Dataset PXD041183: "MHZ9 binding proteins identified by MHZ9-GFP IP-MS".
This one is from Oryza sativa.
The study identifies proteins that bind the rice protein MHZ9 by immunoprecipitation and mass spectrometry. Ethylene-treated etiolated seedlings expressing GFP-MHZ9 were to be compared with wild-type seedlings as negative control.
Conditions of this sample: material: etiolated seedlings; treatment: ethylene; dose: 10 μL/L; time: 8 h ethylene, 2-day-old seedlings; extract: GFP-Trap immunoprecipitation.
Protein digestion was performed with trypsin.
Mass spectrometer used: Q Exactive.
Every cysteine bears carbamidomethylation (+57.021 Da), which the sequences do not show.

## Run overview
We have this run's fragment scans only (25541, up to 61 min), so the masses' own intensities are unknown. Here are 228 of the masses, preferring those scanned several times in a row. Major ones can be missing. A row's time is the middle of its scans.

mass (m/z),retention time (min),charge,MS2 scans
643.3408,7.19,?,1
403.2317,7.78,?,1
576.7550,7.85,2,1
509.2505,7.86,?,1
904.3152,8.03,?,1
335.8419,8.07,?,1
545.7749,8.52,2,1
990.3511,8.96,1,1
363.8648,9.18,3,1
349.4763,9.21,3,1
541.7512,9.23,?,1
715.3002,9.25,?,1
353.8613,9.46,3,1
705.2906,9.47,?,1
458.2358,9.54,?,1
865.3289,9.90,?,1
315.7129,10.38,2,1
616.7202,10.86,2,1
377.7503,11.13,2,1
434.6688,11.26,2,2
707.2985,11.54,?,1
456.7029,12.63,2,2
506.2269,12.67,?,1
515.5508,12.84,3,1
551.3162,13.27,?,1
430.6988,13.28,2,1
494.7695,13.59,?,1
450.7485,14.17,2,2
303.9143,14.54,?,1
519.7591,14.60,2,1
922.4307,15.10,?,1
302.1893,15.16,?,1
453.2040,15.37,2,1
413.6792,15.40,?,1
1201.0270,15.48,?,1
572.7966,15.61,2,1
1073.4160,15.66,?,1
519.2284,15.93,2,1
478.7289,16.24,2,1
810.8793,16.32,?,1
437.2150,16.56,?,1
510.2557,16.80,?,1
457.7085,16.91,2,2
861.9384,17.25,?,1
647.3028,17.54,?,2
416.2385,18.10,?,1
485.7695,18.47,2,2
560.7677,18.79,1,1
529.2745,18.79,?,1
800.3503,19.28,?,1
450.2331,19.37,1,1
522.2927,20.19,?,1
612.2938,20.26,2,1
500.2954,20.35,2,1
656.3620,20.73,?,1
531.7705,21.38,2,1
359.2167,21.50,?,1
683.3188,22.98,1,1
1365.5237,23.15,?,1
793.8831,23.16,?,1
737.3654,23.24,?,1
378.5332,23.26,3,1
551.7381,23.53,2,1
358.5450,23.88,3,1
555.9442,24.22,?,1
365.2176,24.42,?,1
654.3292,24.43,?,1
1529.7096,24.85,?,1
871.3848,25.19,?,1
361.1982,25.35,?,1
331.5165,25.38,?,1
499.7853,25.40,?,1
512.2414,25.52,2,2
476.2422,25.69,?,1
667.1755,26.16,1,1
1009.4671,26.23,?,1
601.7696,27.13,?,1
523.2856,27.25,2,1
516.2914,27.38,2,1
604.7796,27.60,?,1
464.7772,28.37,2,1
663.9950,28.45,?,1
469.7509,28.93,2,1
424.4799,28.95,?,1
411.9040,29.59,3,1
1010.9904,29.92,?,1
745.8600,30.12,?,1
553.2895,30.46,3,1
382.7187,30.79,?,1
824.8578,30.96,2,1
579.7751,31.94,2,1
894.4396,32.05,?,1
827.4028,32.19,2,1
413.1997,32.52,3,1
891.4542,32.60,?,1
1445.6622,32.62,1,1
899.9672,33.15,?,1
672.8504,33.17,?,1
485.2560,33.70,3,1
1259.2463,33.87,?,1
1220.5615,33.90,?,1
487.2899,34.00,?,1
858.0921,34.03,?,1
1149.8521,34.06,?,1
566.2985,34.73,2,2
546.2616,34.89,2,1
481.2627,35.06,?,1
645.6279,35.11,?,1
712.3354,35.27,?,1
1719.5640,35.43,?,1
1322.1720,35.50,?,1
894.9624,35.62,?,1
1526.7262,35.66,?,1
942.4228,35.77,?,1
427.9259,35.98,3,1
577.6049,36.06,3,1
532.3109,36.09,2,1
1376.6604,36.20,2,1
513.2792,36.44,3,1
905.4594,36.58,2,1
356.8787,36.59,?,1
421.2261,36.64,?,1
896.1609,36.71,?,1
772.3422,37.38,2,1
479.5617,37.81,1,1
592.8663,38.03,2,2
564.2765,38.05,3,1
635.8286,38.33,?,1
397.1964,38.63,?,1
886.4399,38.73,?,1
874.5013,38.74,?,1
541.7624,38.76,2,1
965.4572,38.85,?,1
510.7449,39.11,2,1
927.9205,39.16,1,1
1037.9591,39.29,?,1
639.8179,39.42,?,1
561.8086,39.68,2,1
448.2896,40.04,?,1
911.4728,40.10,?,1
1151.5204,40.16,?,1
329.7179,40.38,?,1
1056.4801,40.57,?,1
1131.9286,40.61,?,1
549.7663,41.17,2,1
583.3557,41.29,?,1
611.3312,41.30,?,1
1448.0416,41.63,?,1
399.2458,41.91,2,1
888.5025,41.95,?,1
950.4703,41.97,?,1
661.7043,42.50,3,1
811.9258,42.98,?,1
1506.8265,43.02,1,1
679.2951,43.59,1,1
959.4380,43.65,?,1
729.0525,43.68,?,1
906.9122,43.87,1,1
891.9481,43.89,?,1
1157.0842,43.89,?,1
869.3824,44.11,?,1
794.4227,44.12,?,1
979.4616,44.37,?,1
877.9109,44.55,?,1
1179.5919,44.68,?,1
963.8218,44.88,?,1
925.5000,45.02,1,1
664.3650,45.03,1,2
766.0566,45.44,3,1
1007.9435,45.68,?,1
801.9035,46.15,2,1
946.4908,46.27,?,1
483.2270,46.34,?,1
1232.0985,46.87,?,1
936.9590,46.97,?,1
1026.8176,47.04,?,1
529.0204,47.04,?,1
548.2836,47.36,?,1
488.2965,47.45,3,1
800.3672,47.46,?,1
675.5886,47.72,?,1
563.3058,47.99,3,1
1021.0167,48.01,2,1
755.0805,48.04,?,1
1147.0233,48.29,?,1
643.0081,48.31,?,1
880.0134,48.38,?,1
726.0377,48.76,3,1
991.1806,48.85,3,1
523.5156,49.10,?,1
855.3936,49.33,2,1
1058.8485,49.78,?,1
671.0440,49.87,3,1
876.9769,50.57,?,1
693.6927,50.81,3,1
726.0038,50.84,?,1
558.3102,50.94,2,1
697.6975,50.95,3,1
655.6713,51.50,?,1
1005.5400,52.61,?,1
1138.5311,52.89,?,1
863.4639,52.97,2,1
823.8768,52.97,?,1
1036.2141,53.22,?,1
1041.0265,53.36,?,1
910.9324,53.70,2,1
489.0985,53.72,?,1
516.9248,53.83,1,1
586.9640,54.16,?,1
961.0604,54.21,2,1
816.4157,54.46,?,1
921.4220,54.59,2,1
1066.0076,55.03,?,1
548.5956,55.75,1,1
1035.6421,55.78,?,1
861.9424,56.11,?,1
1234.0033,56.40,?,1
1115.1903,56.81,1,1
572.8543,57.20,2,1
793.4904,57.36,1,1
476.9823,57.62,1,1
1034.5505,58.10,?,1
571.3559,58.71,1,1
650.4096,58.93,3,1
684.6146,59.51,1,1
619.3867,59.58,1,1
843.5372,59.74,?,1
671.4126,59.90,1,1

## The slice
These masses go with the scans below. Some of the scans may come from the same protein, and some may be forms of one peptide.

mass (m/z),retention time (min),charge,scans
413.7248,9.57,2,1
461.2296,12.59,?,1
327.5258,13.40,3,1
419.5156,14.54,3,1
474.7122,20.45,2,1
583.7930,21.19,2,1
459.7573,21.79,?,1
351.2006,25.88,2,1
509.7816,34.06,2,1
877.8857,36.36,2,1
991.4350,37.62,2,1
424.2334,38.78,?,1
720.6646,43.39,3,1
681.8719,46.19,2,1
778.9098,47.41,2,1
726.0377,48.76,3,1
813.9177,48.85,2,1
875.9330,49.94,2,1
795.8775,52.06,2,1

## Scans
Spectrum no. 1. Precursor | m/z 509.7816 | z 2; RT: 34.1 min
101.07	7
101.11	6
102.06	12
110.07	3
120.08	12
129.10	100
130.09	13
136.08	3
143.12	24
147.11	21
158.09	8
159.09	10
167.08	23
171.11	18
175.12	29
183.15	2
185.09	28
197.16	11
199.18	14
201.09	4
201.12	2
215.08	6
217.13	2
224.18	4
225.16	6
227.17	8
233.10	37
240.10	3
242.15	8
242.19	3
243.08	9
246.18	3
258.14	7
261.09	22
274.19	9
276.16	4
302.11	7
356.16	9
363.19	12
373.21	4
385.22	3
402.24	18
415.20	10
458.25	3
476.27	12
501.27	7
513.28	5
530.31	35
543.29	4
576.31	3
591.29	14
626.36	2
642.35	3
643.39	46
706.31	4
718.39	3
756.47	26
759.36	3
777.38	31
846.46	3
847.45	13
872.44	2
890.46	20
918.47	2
What it could be:
* KLWDLSEK: 99%
Protein: Protochlorophyllide reductase A, chloroplastic (PORA, Q7XKF3)
Annotated peaks:
mz,ion
147.11,y1
276.16,y2
363.19,y3
476.27,y4
591.29,y5
777.38,y6
890.46,y7
242.19,b2
543.29,b4
872.44,b7
129.10,y1-H2O
130.09,y1-NH3
258.14,y2-H2O
458.25,y4-H2O
759.36,y6-H2O
224.18,b2-H2O
225.16,b2-NH3
101.11,a1
501.27,precursor-NH3(2+)
415.20,LWD internal
102.06,E immonium
159.09,W immonium

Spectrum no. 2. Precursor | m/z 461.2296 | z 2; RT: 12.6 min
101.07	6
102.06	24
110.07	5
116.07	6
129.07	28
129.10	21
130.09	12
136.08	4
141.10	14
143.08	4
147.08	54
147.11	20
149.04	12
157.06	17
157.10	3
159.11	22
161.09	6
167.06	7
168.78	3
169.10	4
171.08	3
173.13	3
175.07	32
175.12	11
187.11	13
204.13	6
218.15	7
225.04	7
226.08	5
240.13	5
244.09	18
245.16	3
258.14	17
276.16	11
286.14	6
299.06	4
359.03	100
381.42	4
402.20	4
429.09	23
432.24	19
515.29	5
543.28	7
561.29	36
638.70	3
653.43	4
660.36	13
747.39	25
What it could be:
* SSSVEGVEK: 98%
Protein: T-complex protein 1 subunit gamma (Os06g0538000, A0A0P0WXV6)
Annotated peaks:
mz,ion
147.11,y1
276.16,y2
432.24,y4
561.29,y5
660.36,y6
747.39,y7
175.07,b2
129.10,y1-H2O
130.09,y1-NH3
258.14,y2-H2O
543.28,y5-H2O
157.06,b2-H2O
244.09,b3-H2O
147.08,a2
157.10,GV internal
159.11,SV-CO internal
169.10,SV-H2O internal
187.11,SV internal
286.14,VEG internal
102.06,E immonium

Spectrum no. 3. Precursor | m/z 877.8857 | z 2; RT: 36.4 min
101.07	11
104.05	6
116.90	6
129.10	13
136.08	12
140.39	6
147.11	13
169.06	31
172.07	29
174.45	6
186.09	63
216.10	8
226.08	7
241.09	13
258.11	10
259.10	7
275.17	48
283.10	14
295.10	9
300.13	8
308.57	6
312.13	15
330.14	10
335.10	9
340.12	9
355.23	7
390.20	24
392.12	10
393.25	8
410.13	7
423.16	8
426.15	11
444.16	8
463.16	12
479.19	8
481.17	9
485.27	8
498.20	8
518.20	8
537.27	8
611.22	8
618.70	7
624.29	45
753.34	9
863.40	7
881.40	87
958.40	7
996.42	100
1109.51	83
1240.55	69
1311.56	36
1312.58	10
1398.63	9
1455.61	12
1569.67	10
What it could be:
* GQNGSAMIDGAESFDGAK: 99%
Protein: Protochlorophyllide reductase A, chloroplastic (PORA, Q7XKF3)
Annotated peaks:
mz,ion
147.11,y1
275.17,y3
390.20,y4
537.27,y5
624.29,y6
753.34,y7
881.40,y9
996.42,y10
1109.51,y11
1240.55,y12
1398.63,y14
1569.67,y16
186.09,b2
300.13,b3
129.10,y1-H2O
863.40,y9-H2O
169.06,b2-NH3
283.10,b3-NH3
340.12,b4-NH3
498.20,b6-NH3
172.07,NG internal
216.10,GSA internal
241.09,NGS-H2O internal
258.11,GAE internal
259.10,NGS internal
330.14,NGSA internal
101.07,Q immonium
104.05,M immonium

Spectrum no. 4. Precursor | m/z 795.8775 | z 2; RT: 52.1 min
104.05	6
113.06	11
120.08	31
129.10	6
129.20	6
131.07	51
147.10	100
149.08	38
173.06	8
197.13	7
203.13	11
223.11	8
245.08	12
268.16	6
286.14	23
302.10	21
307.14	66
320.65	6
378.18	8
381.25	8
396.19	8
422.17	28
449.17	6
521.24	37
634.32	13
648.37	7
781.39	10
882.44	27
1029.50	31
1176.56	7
What it could be:
* IGDEFFTFIVDCK: 99%
Protein: T-complex protein 1 subunit gamma (Os06g0538000, A0A0P0WXV6)
Annotated peaks:
mz,ion
307.14,y2
422.17,y3
521.24,y4
634.32,y5
781.39,y6
882.44,y7
1029.50,y8
1176.56,y9
286.14,b3
129.10,y1-H2O
173.06,GD internal
245.08,DE internal
302.10,GDE internal
378.18,FFT-H2O internal
396.19,FFT internal
449.17,GDEF internal
120.08,F immonium

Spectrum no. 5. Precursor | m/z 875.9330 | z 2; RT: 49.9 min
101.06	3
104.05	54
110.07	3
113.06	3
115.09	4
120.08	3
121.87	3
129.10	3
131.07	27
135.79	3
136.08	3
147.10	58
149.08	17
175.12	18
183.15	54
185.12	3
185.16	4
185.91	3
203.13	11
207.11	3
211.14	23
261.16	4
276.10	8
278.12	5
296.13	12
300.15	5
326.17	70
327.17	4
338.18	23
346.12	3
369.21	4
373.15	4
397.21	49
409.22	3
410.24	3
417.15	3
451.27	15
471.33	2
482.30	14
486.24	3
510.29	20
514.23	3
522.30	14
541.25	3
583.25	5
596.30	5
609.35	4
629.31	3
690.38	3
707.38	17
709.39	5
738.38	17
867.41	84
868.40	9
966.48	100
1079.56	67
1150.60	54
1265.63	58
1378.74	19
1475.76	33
What it could be:
* SGMPLDALVCNAAIYR: 99%
Protein: Protochlorophyllide reductase A, chloroplastic (PORA, Q7XKF3)
Annotated peaks:
mz,ion
175.12,y1
338.18,y2
451.27,y3
522.30,y4
707.38,y6
867.41,y7
966.48,y8
1079.56,y9
1150.60,y10
1265.63,y11
1475.76,y13
738.38,y13(2+)
276.10,b3
373.15,b4
486.24,b5
583.25,b6-H2O
183.15,PL-CO internal
211.14,PL internal
300.15,LDA internal
326.17,PLD internal
346.12,CNA internal
397.21,PLDA internal
417.15,CNAA internal
510.29,PLDAL internal
104.05,M immonium
136.08,Y immonium

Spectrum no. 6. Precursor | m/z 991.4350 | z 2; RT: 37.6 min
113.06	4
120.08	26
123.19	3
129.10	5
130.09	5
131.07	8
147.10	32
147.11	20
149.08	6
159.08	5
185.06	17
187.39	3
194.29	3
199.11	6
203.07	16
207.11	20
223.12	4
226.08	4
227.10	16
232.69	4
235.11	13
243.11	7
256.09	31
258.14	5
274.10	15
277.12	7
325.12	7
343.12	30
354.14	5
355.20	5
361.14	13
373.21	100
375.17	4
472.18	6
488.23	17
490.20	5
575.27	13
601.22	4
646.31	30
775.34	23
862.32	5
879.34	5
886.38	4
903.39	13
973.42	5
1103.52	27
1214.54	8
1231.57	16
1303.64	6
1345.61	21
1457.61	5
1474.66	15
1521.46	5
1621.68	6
What it could be:
* DSASFENQLSQEASDPEK: 99%
Protein: Protochlorophyllide reductase A, chloroplastic (PORA, Q7XKF3)
Annotated peaks:
mz,ion
147.11,y1
373.21,y3
488.23,y4
575.27,y5
646.31,y6
775.34,y7
903.39,y8
1103.52,y10
1231.57,y11
1345.61,y12
1474.66,y13
203.07,b2
274.10,b3
361.14,b4
879.34,b8
129.10,y1-H2O
130.09,y1-NH3
258.14,y2-H2O
355.20,y3-H2O
886.38,y8-NH3
973.42,y9-NH3
1214.54,y11-NH3
1457.61,y13-NH3
185.06,b2-H2O
256.09,b3-H2O
343.12,b4-H2O
490.20,b5-H2O
862.32,b8-NH3
159.08,SA internal
199.11,PE-CO internal
207.11,SF-CO internal
227.10,PE internal
235.11,SF internal
243.11,NQ internal
277.12,FE internal
120.08,F immonium

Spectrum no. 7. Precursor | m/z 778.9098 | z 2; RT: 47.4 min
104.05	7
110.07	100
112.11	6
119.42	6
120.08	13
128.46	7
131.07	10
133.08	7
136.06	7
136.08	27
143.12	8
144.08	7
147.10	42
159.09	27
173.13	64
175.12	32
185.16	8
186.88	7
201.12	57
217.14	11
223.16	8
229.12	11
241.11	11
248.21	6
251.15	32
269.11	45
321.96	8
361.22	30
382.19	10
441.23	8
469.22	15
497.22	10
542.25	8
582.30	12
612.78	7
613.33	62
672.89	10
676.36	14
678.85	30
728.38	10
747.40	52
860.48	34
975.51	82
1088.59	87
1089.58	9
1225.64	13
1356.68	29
What it could be:
* TVMHLDLASLDSVR: 99%
Protein: Protochlorophyllide reductase A, chloroplastic (PORA, Q7XKF3)
Annotated peaks:
mz,ion
175.12,y1
361.22,y3
676.36,y6
747.40,y7
860.48,y8
975.51,y9
1088.59,y10
1225.64,y11
613.33,y11(2+)
1356.68,y12
678.85,y12(2+)
728.38,y13(2+)
201.12,b2
469.22,b4
582.30,b5
441.23,b8(2+)
173.13,a2
223.16,HL-CO internal
229.12,LD internal
241.11,MH-CO internal
251.15,HL internal
269.11,MH internal
382.19,MHL internal
497.22,MHLD internal
104.05,M immonium
110.07,H immonium

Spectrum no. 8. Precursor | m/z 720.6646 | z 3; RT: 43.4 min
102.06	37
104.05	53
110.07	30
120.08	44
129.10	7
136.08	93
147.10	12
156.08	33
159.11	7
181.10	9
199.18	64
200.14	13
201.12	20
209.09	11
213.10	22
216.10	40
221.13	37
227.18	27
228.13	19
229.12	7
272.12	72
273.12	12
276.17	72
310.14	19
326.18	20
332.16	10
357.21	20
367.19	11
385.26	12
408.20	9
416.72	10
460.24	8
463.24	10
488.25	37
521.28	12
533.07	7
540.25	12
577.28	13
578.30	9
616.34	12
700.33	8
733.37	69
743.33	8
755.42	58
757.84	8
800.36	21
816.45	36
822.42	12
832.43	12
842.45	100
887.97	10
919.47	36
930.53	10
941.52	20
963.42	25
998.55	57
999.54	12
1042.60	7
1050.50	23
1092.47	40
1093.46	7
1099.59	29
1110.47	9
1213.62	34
What it could be:
* QPTFTADGYEMSVGVNHLGH: 99%
Protein: Protochlorophyllide reductase A, chloroplastic (PORA, Q7XKF3)
Annotated peaks:
mz,ion
156.08,y1
213.10,y2
326.18,y3
463.24,y4
577.28,y5
733.37,y7
367.19,y7(2+)
832.43,y8
416.72,y8(2+)
919.47,y9
460.24,y9(2+)
1050.50,y10
700.33,y13(2+)
757.84,y14(2+)
1110.47,b10
209.09,b2-NH3
310.14,b3-NH3
743.33,b7-H2O
800.36,b8-H2O
963.42,b9-H2O
1092.47,b10-H2O
1093.46,b10-NH3
408.20,GVNH internal
102.06,E immonium
104.05,M immonium
110.07,H immonium
120.08,F immonium
136.08,Y immonium

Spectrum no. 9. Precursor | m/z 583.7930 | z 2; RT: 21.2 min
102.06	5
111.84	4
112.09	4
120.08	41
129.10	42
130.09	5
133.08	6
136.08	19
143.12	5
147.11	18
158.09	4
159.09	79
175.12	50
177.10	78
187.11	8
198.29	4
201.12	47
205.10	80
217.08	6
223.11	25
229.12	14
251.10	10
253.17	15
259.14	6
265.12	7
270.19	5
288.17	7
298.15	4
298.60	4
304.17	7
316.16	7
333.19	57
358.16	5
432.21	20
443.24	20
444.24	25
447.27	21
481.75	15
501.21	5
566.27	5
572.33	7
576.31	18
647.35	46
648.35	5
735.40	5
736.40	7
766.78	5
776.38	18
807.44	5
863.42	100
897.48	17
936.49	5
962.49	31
What it could be:
* GFVSEAESGKR: 99%
Protein: Protochlorophyllide reductase A, chloroplastic (PORA, Q7XKF3)
Annotated peaks:
mz,ion
175.12,y1
447.27,y4
576.31,y5
647.35,y6
776.38,y7
863.42,y8
432.21,y8(2+)
962.49,y9
481.75,y9(2+)
205.10,b2
304.17,b3
158.09,y1-NH3
177.10,a2
187.11,VS internal
217.08,SE internal
102.06,E immonium
112.09,R-NH3 immonium
120.08,F immonium

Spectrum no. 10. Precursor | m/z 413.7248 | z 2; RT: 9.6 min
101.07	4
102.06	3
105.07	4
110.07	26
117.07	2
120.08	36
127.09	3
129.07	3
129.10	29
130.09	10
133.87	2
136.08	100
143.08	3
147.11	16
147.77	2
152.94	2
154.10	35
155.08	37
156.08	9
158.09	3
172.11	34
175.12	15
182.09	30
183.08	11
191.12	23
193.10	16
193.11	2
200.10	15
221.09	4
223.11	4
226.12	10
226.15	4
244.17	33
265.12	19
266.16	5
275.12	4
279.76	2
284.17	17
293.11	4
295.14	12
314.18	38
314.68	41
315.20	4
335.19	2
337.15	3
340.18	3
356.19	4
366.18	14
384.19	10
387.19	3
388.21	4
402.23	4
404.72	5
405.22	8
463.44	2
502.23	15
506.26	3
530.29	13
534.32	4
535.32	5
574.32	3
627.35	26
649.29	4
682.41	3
What it could be:
* QAPGASAPK: 99%
Protein: T-complex protein 1 subunit gamma (Os06g0538000, A0A0P0WXV6)
Annotated peaks:
mz,ion
147.11,y1
244.17,y2
315.20,y3
402.23,y4
530.29,y6
627.35,y7
314.18,y7(2+)
200.10,b2
129.10,y1-H2O
130.09,y1-NH3
226.15,y2-H2O
182.09,b2-H2O
183.08,b2-NH3
337.15,b4-NH3
101.07,a1
172.11,a2
404.72,precursor-H2O(2+)
226.12,APG internal
384.19,PGASA internal

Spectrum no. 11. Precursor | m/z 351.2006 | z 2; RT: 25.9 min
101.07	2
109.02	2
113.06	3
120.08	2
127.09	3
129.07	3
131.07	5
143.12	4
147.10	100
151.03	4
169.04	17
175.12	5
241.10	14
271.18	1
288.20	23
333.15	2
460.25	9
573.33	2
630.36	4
What it could be:
* AGLGDLR: 95%
Protein: Protochlorophyllide reductase A, chloroplastic (PORA, Q7XKF3)
Annotated peaks:
mz,ion
175.12,y1
288.20,y2
460.25,y4
573.33,y5
630.36,y6
129.07,b2
271.18,y2-NH3
101.07,a2

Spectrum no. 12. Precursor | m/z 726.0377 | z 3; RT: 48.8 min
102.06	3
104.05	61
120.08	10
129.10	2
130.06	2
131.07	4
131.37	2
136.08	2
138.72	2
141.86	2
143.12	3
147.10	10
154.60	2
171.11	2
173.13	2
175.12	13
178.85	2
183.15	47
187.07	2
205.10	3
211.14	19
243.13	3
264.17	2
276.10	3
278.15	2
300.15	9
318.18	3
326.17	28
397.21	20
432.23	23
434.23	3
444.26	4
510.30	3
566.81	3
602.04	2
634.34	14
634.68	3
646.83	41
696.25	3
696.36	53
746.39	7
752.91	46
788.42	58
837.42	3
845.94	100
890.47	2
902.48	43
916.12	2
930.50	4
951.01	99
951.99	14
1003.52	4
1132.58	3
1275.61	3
Relative to scan 5, the neutral mass is about 425.24 Da heavier. Recurring here: that scan's b3 and y1. Shifted by that mass, divided by the ion's charge: scan 5's y13(2+) to 951.01 (y17(2+) here).
What it could be:
* SGMPLDALVCNAAIYRPTAR: 99%
Protein: Protochlorophyllide reductase A, chloroplastic (PORA, Q7XKF3)
Annotated peaks:
mz,ion
175.12,y1
444.26,y4
566.81,y10(2+)
646.83,y11(2+)
696.36,y12(2+)
752.91,y13(2+)
788.42,y14(2+)
845.94,y15(2+)
902.48,y16(2+)
951.01,y17(2+)
634.34,y17(3+)
276.10,b3
746.39,y6-NH3
1275.61,y11-NH3
837.42,y15-NH3(2+)
183.15,PL-CO internal
187.07,DA internal
211.14,PL internal
300.15,LDA internal
326.17,PLD internal
397.21,PLDA internal
510.30,PLDAL internal
104.05,M immonium
136.08,Y immonium

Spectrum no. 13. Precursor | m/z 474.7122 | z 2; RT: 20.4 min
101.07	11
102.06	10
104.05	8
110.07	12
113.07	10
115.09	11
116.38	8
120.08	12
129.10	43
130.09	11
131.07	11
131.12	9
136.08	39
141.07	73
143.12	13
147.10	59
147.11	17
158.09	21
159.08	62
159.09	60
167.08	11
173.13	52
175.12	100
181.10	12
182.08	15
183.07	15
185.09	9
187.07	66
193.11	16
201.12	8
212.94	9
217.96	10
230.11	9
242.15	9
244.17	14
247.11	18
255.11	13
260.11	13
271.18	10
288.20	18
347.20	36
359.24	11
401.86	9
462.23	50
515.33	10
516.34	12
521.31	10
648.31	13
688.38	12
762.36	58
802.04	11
What it could be:
* ADGGWDTAR: 85%
Protein: Os07g0246300 protein (Os07g0246300, A3BI82)
Annotated peaks:
mz,ion
175.12,y1
347.20,y3
462.23,y4
648.31,y5
762.36,y7
187.07,b2
158.09,y1-NH3
159.08,a2
159.09,W immonium

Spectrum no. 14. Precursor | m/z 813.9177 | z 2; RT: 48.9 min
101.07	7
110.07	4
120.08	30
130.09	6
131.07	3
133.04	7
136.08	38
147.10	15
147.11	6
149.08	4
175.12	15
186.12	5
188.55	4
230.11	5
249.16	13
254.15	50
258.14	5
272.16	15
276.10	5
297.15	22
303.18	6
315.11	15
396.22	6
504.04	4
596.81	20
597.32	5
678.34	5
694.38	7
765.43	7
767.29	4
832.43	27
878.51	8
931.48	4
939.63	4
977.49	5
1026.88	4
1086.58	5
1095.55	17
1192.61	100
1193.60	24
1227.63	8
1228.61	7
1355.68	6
What it could be:
* ASLYPGCIATTGLFR: 99%
Protein: Protochlorophyllide reductase A, chloroplastic (PORA, Q7XKF3) (or a close relative)
Annotated peaks:
mz,ion
175.12,y1
694.38,y6
765.43,y7
878.51,y8
1095.55,y10
1192.61,y11
596.81,y11(2+)
1355.68,y12
678.34,y12(2+)
272.16,b3
254.15,b3-H2O
315.11,PGC internal
120.08,F immonium
133.04,C(cam) immonium
136.08,Y immonium

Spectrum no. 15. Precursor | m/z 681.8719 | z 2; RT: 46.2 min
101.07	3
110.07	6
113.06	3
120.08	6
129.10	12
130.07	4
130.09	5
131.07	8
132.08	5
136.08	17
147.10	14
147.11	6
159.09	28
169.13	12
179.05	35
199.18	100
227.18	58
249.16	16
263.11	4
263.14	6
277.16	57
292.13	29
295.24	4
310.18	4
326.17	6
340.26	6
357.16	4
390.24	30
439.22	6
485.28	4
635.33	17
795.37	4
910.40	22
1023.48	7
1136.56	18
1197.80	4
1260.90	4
What it could be:
* IILLDCPVEYK: 99%
Protein: T-complex protein 1 subunit gamma (Os06g0538000, A0A0P0WXV6)
Annotated peaks:
mz,ion
147.11,y1
310.18,y2
439.22,y3
635.33,y5
795.37,y6
910.40,y7
1023.48,y8
1136.56,y9
227.18,b2
340.26,b3
129.10,y1-H2O
130.09,y1-NH3
199.18,a2
326.17,PVE internal
357.16,CPV internal
136.08,Y immonium

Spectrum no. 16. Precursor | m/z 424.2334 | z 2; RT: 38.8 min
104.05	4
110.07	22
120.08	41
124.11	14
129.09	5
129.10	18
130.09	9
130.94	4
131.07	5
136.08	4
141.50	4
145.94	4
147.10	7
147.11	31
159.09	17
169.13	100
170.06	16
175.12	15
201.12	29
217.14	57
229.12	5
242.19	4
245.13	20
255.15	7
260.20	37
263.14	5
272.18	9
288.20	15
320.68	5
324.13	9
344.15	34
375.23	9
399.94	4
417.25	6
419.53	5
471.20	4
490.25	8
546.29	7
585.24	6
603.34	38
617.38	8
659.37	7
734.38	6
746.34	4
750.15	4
What it could be:
* LMLDDLK: 99%
Protein: Protochlorophyllide reductase A, chloroplastic (PORA, Q7XKF3)
Annotated peaks:
mz,ion
147.11,y1
260.20,y2
375.23,y3
490.25,y4
603.34,y5
734.38,y6
245.13,b2
129.10,y1-H2O
130.09,y1-NH3
217.14,a2
344.15,LDD internal
104.05,M immonium

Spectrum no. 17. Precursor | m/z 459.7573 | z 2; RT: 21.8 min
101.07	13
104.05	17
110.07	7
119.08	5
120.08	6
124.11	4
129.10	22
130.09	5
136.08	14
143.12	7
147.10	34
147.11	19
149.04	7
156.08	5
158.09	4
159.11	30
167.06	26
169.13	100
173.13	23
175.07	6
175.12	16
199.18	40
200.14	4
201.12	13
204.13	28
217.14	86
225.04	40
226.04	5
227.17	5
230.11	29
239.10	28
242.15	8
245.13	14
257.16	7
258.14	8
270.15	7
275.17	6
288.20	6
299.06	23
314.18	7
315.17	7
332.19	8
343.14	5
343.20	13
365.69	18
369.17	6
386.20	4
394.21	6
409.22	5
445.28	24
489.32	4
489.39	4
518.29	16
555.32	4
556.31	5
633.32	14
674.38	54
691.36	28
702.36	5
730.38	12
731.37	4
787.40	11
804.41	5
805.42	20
What it could be:
* IMTQLQGK: 99%
Protein: T-complex protein 1 subunit gamma (Os06g0538000, A0A0P0WXV6)
Annotated peaks:
mz,ion
147.11,y1
204.13,y2
332.19,y3
445.28,y4
674.38,y6
805.42,y7
245.13,b2
129.10,y1-H2O
130.09,y1-NH3
314.18,y3-H2O
315.17,y3-NH3
556.31,y5-NH3
787.40,y7-H2O
394.21,y7-H2O(2+)
217.14,a2
343.20,TQL internal
101.07,Q immonium
104.05,M immonium

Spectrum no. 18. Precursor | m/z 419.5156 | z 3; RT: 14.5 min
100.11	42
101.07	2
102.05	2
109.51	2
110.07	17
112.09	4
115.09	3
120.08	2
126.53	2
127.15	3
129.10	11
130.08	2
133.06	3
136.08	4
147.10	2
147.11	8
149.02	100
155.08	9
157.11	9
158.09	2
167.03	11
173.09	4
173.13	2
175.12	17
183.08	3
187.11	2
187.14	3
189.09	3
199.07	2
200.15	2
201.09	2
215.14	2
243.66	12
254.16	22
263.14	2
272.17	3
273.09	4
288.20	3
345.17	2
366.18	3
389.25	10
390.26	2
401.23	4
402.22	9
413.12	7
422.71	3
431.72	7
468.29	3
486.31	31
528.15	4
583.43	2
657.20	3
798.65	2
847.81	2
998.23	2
What it could be:
* DCHDQDPTIR: 99%
Protein: Beta-adaptin-like protein (P0006C01.21, Q5ZEA1)
Annotated peaks:
mz,ion
175.12,y1
288.20,y2
389.25,y3
486.31,y4
243.66,y4(2+)
422.71,y7(2+)
413.12,b3
528.15,b4
157.11,y1-H2O
158.09,y1-NH3
468.29,y4-H2O
101.07,Q immonium
110.07,H immonium
112.09,R-NH3 immonium

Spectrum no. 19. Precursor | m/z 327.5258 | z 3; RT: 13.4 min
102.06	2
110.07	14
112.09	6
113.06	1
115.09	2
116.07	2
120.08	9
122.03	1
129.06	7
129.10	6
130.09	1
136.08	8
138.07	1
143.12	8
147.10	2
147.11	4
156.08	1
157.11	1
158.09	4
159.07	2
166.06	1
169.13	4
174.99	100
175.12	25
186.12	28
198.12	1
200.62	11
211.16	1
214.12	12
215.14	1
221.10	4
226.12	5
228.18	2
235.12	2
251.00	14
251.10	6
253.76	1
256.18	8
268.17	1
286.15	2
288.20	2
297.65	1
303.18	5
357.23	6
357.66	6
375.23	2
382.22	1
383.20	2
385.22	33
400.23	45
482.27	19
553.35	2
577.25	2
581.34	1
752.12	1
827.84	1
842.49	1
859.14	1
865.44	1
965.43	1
What it could be:
* RVEPVPQR: 99%
Protein: Plastid protein (OSJNBa0019F11.29-2, Q8H656)
Annotated peaks:
mz,ion
175.12,y1
303.18,y2
400.23,y3
200.62,y3(2+)
256.18,b2
385.22,b3
482.27,b4
581.34,b5
157.11,y1-H2O
158.09,y1-NH3
286.15,y2-NH3
382.22,y3-H2O
383.20,y3-NH3
228.18,a2
357.23,a3
553.35,a5
102.06,E immonium
112.09,R-NH3 immonium

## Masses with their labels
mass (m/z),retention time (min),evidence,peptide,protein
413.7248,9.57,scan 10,QAPGASAPK,T-complex protein 1 subunit gamma (A0A0P0WXV6)
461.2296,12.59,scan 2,SSSVEGVEK,T-complex protein 1 subunit gamma (A0A0P0WXV6)
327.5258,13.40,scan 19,RVEPVPQR,Plastid protein (Q8H656)
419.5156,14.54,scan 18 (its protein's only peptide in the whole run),DCHDQDPTIR,Beta-adaptin-like protein (Q5ZEA1) (rests on one peptide)
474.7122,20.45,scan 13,ADGGWDTAR,Os07g0246300 protein (A3BI82)
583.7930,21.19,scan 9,GFVSEAESGKR,PORA
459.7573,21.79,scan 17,IMTQLQGK,T-complex protein 1 subunit gamma (A0A0P0WXV6)
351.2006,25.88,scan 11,AGLGDLR,PORA
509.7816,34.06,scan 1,KLWDLSEK,PORA
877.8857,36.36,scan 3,GQNGSAMIDGAESFDGAK,PORA
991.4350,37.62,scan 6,DSASFENQLSQEASDPEK,PORA
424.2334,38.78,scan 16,LMLDDLK,PORA
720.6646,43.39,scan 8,QPTFTADGYEMSVGVNHLGH,PORA
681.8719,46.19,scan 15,IILLDCPVEYK,T-complex protein 1 subunit gamma (A0A0P0WXV6)
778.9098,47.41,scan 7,TVMHLDLASLDSVR,PORA
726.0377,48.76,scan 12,SGMPLDALVCNAAIYRPTAR,PORA
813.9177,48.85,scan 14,ASLYPGCIATTGLFR,PORA (or a close relative)
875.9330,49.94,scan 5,SGMPLDALVCNAAIYR,PORA
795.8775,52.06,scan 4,IGDEFFTFIVDCK,T-complex protein 1 subunit gamma (A0A0P0WXV6)

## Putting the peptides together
- Scans 1, 3, 5, 6, 7, 8, 9, 11, 12, 14 and 16: 11 peptides of Protochlorophyllide reductase A, chloroplastic (PORA, Q7XKF3). These scans cover residues 126-139, 148-187, 193-199, 229-235, 243-260, 289-303, 323-333, 355-372 and 375-382 of its 387 residues. 1 of the peptides could also come from a close relative.
- Scans 2, 4, 10, 15 and 17: 5 peptides of T-complex protein 1 subunit gamma (Os06g0538000, A0A0P0WXV6). These scans cover residues 240-250, 357-369, 428-436, 464-471 and 532-540 of its 558 residues.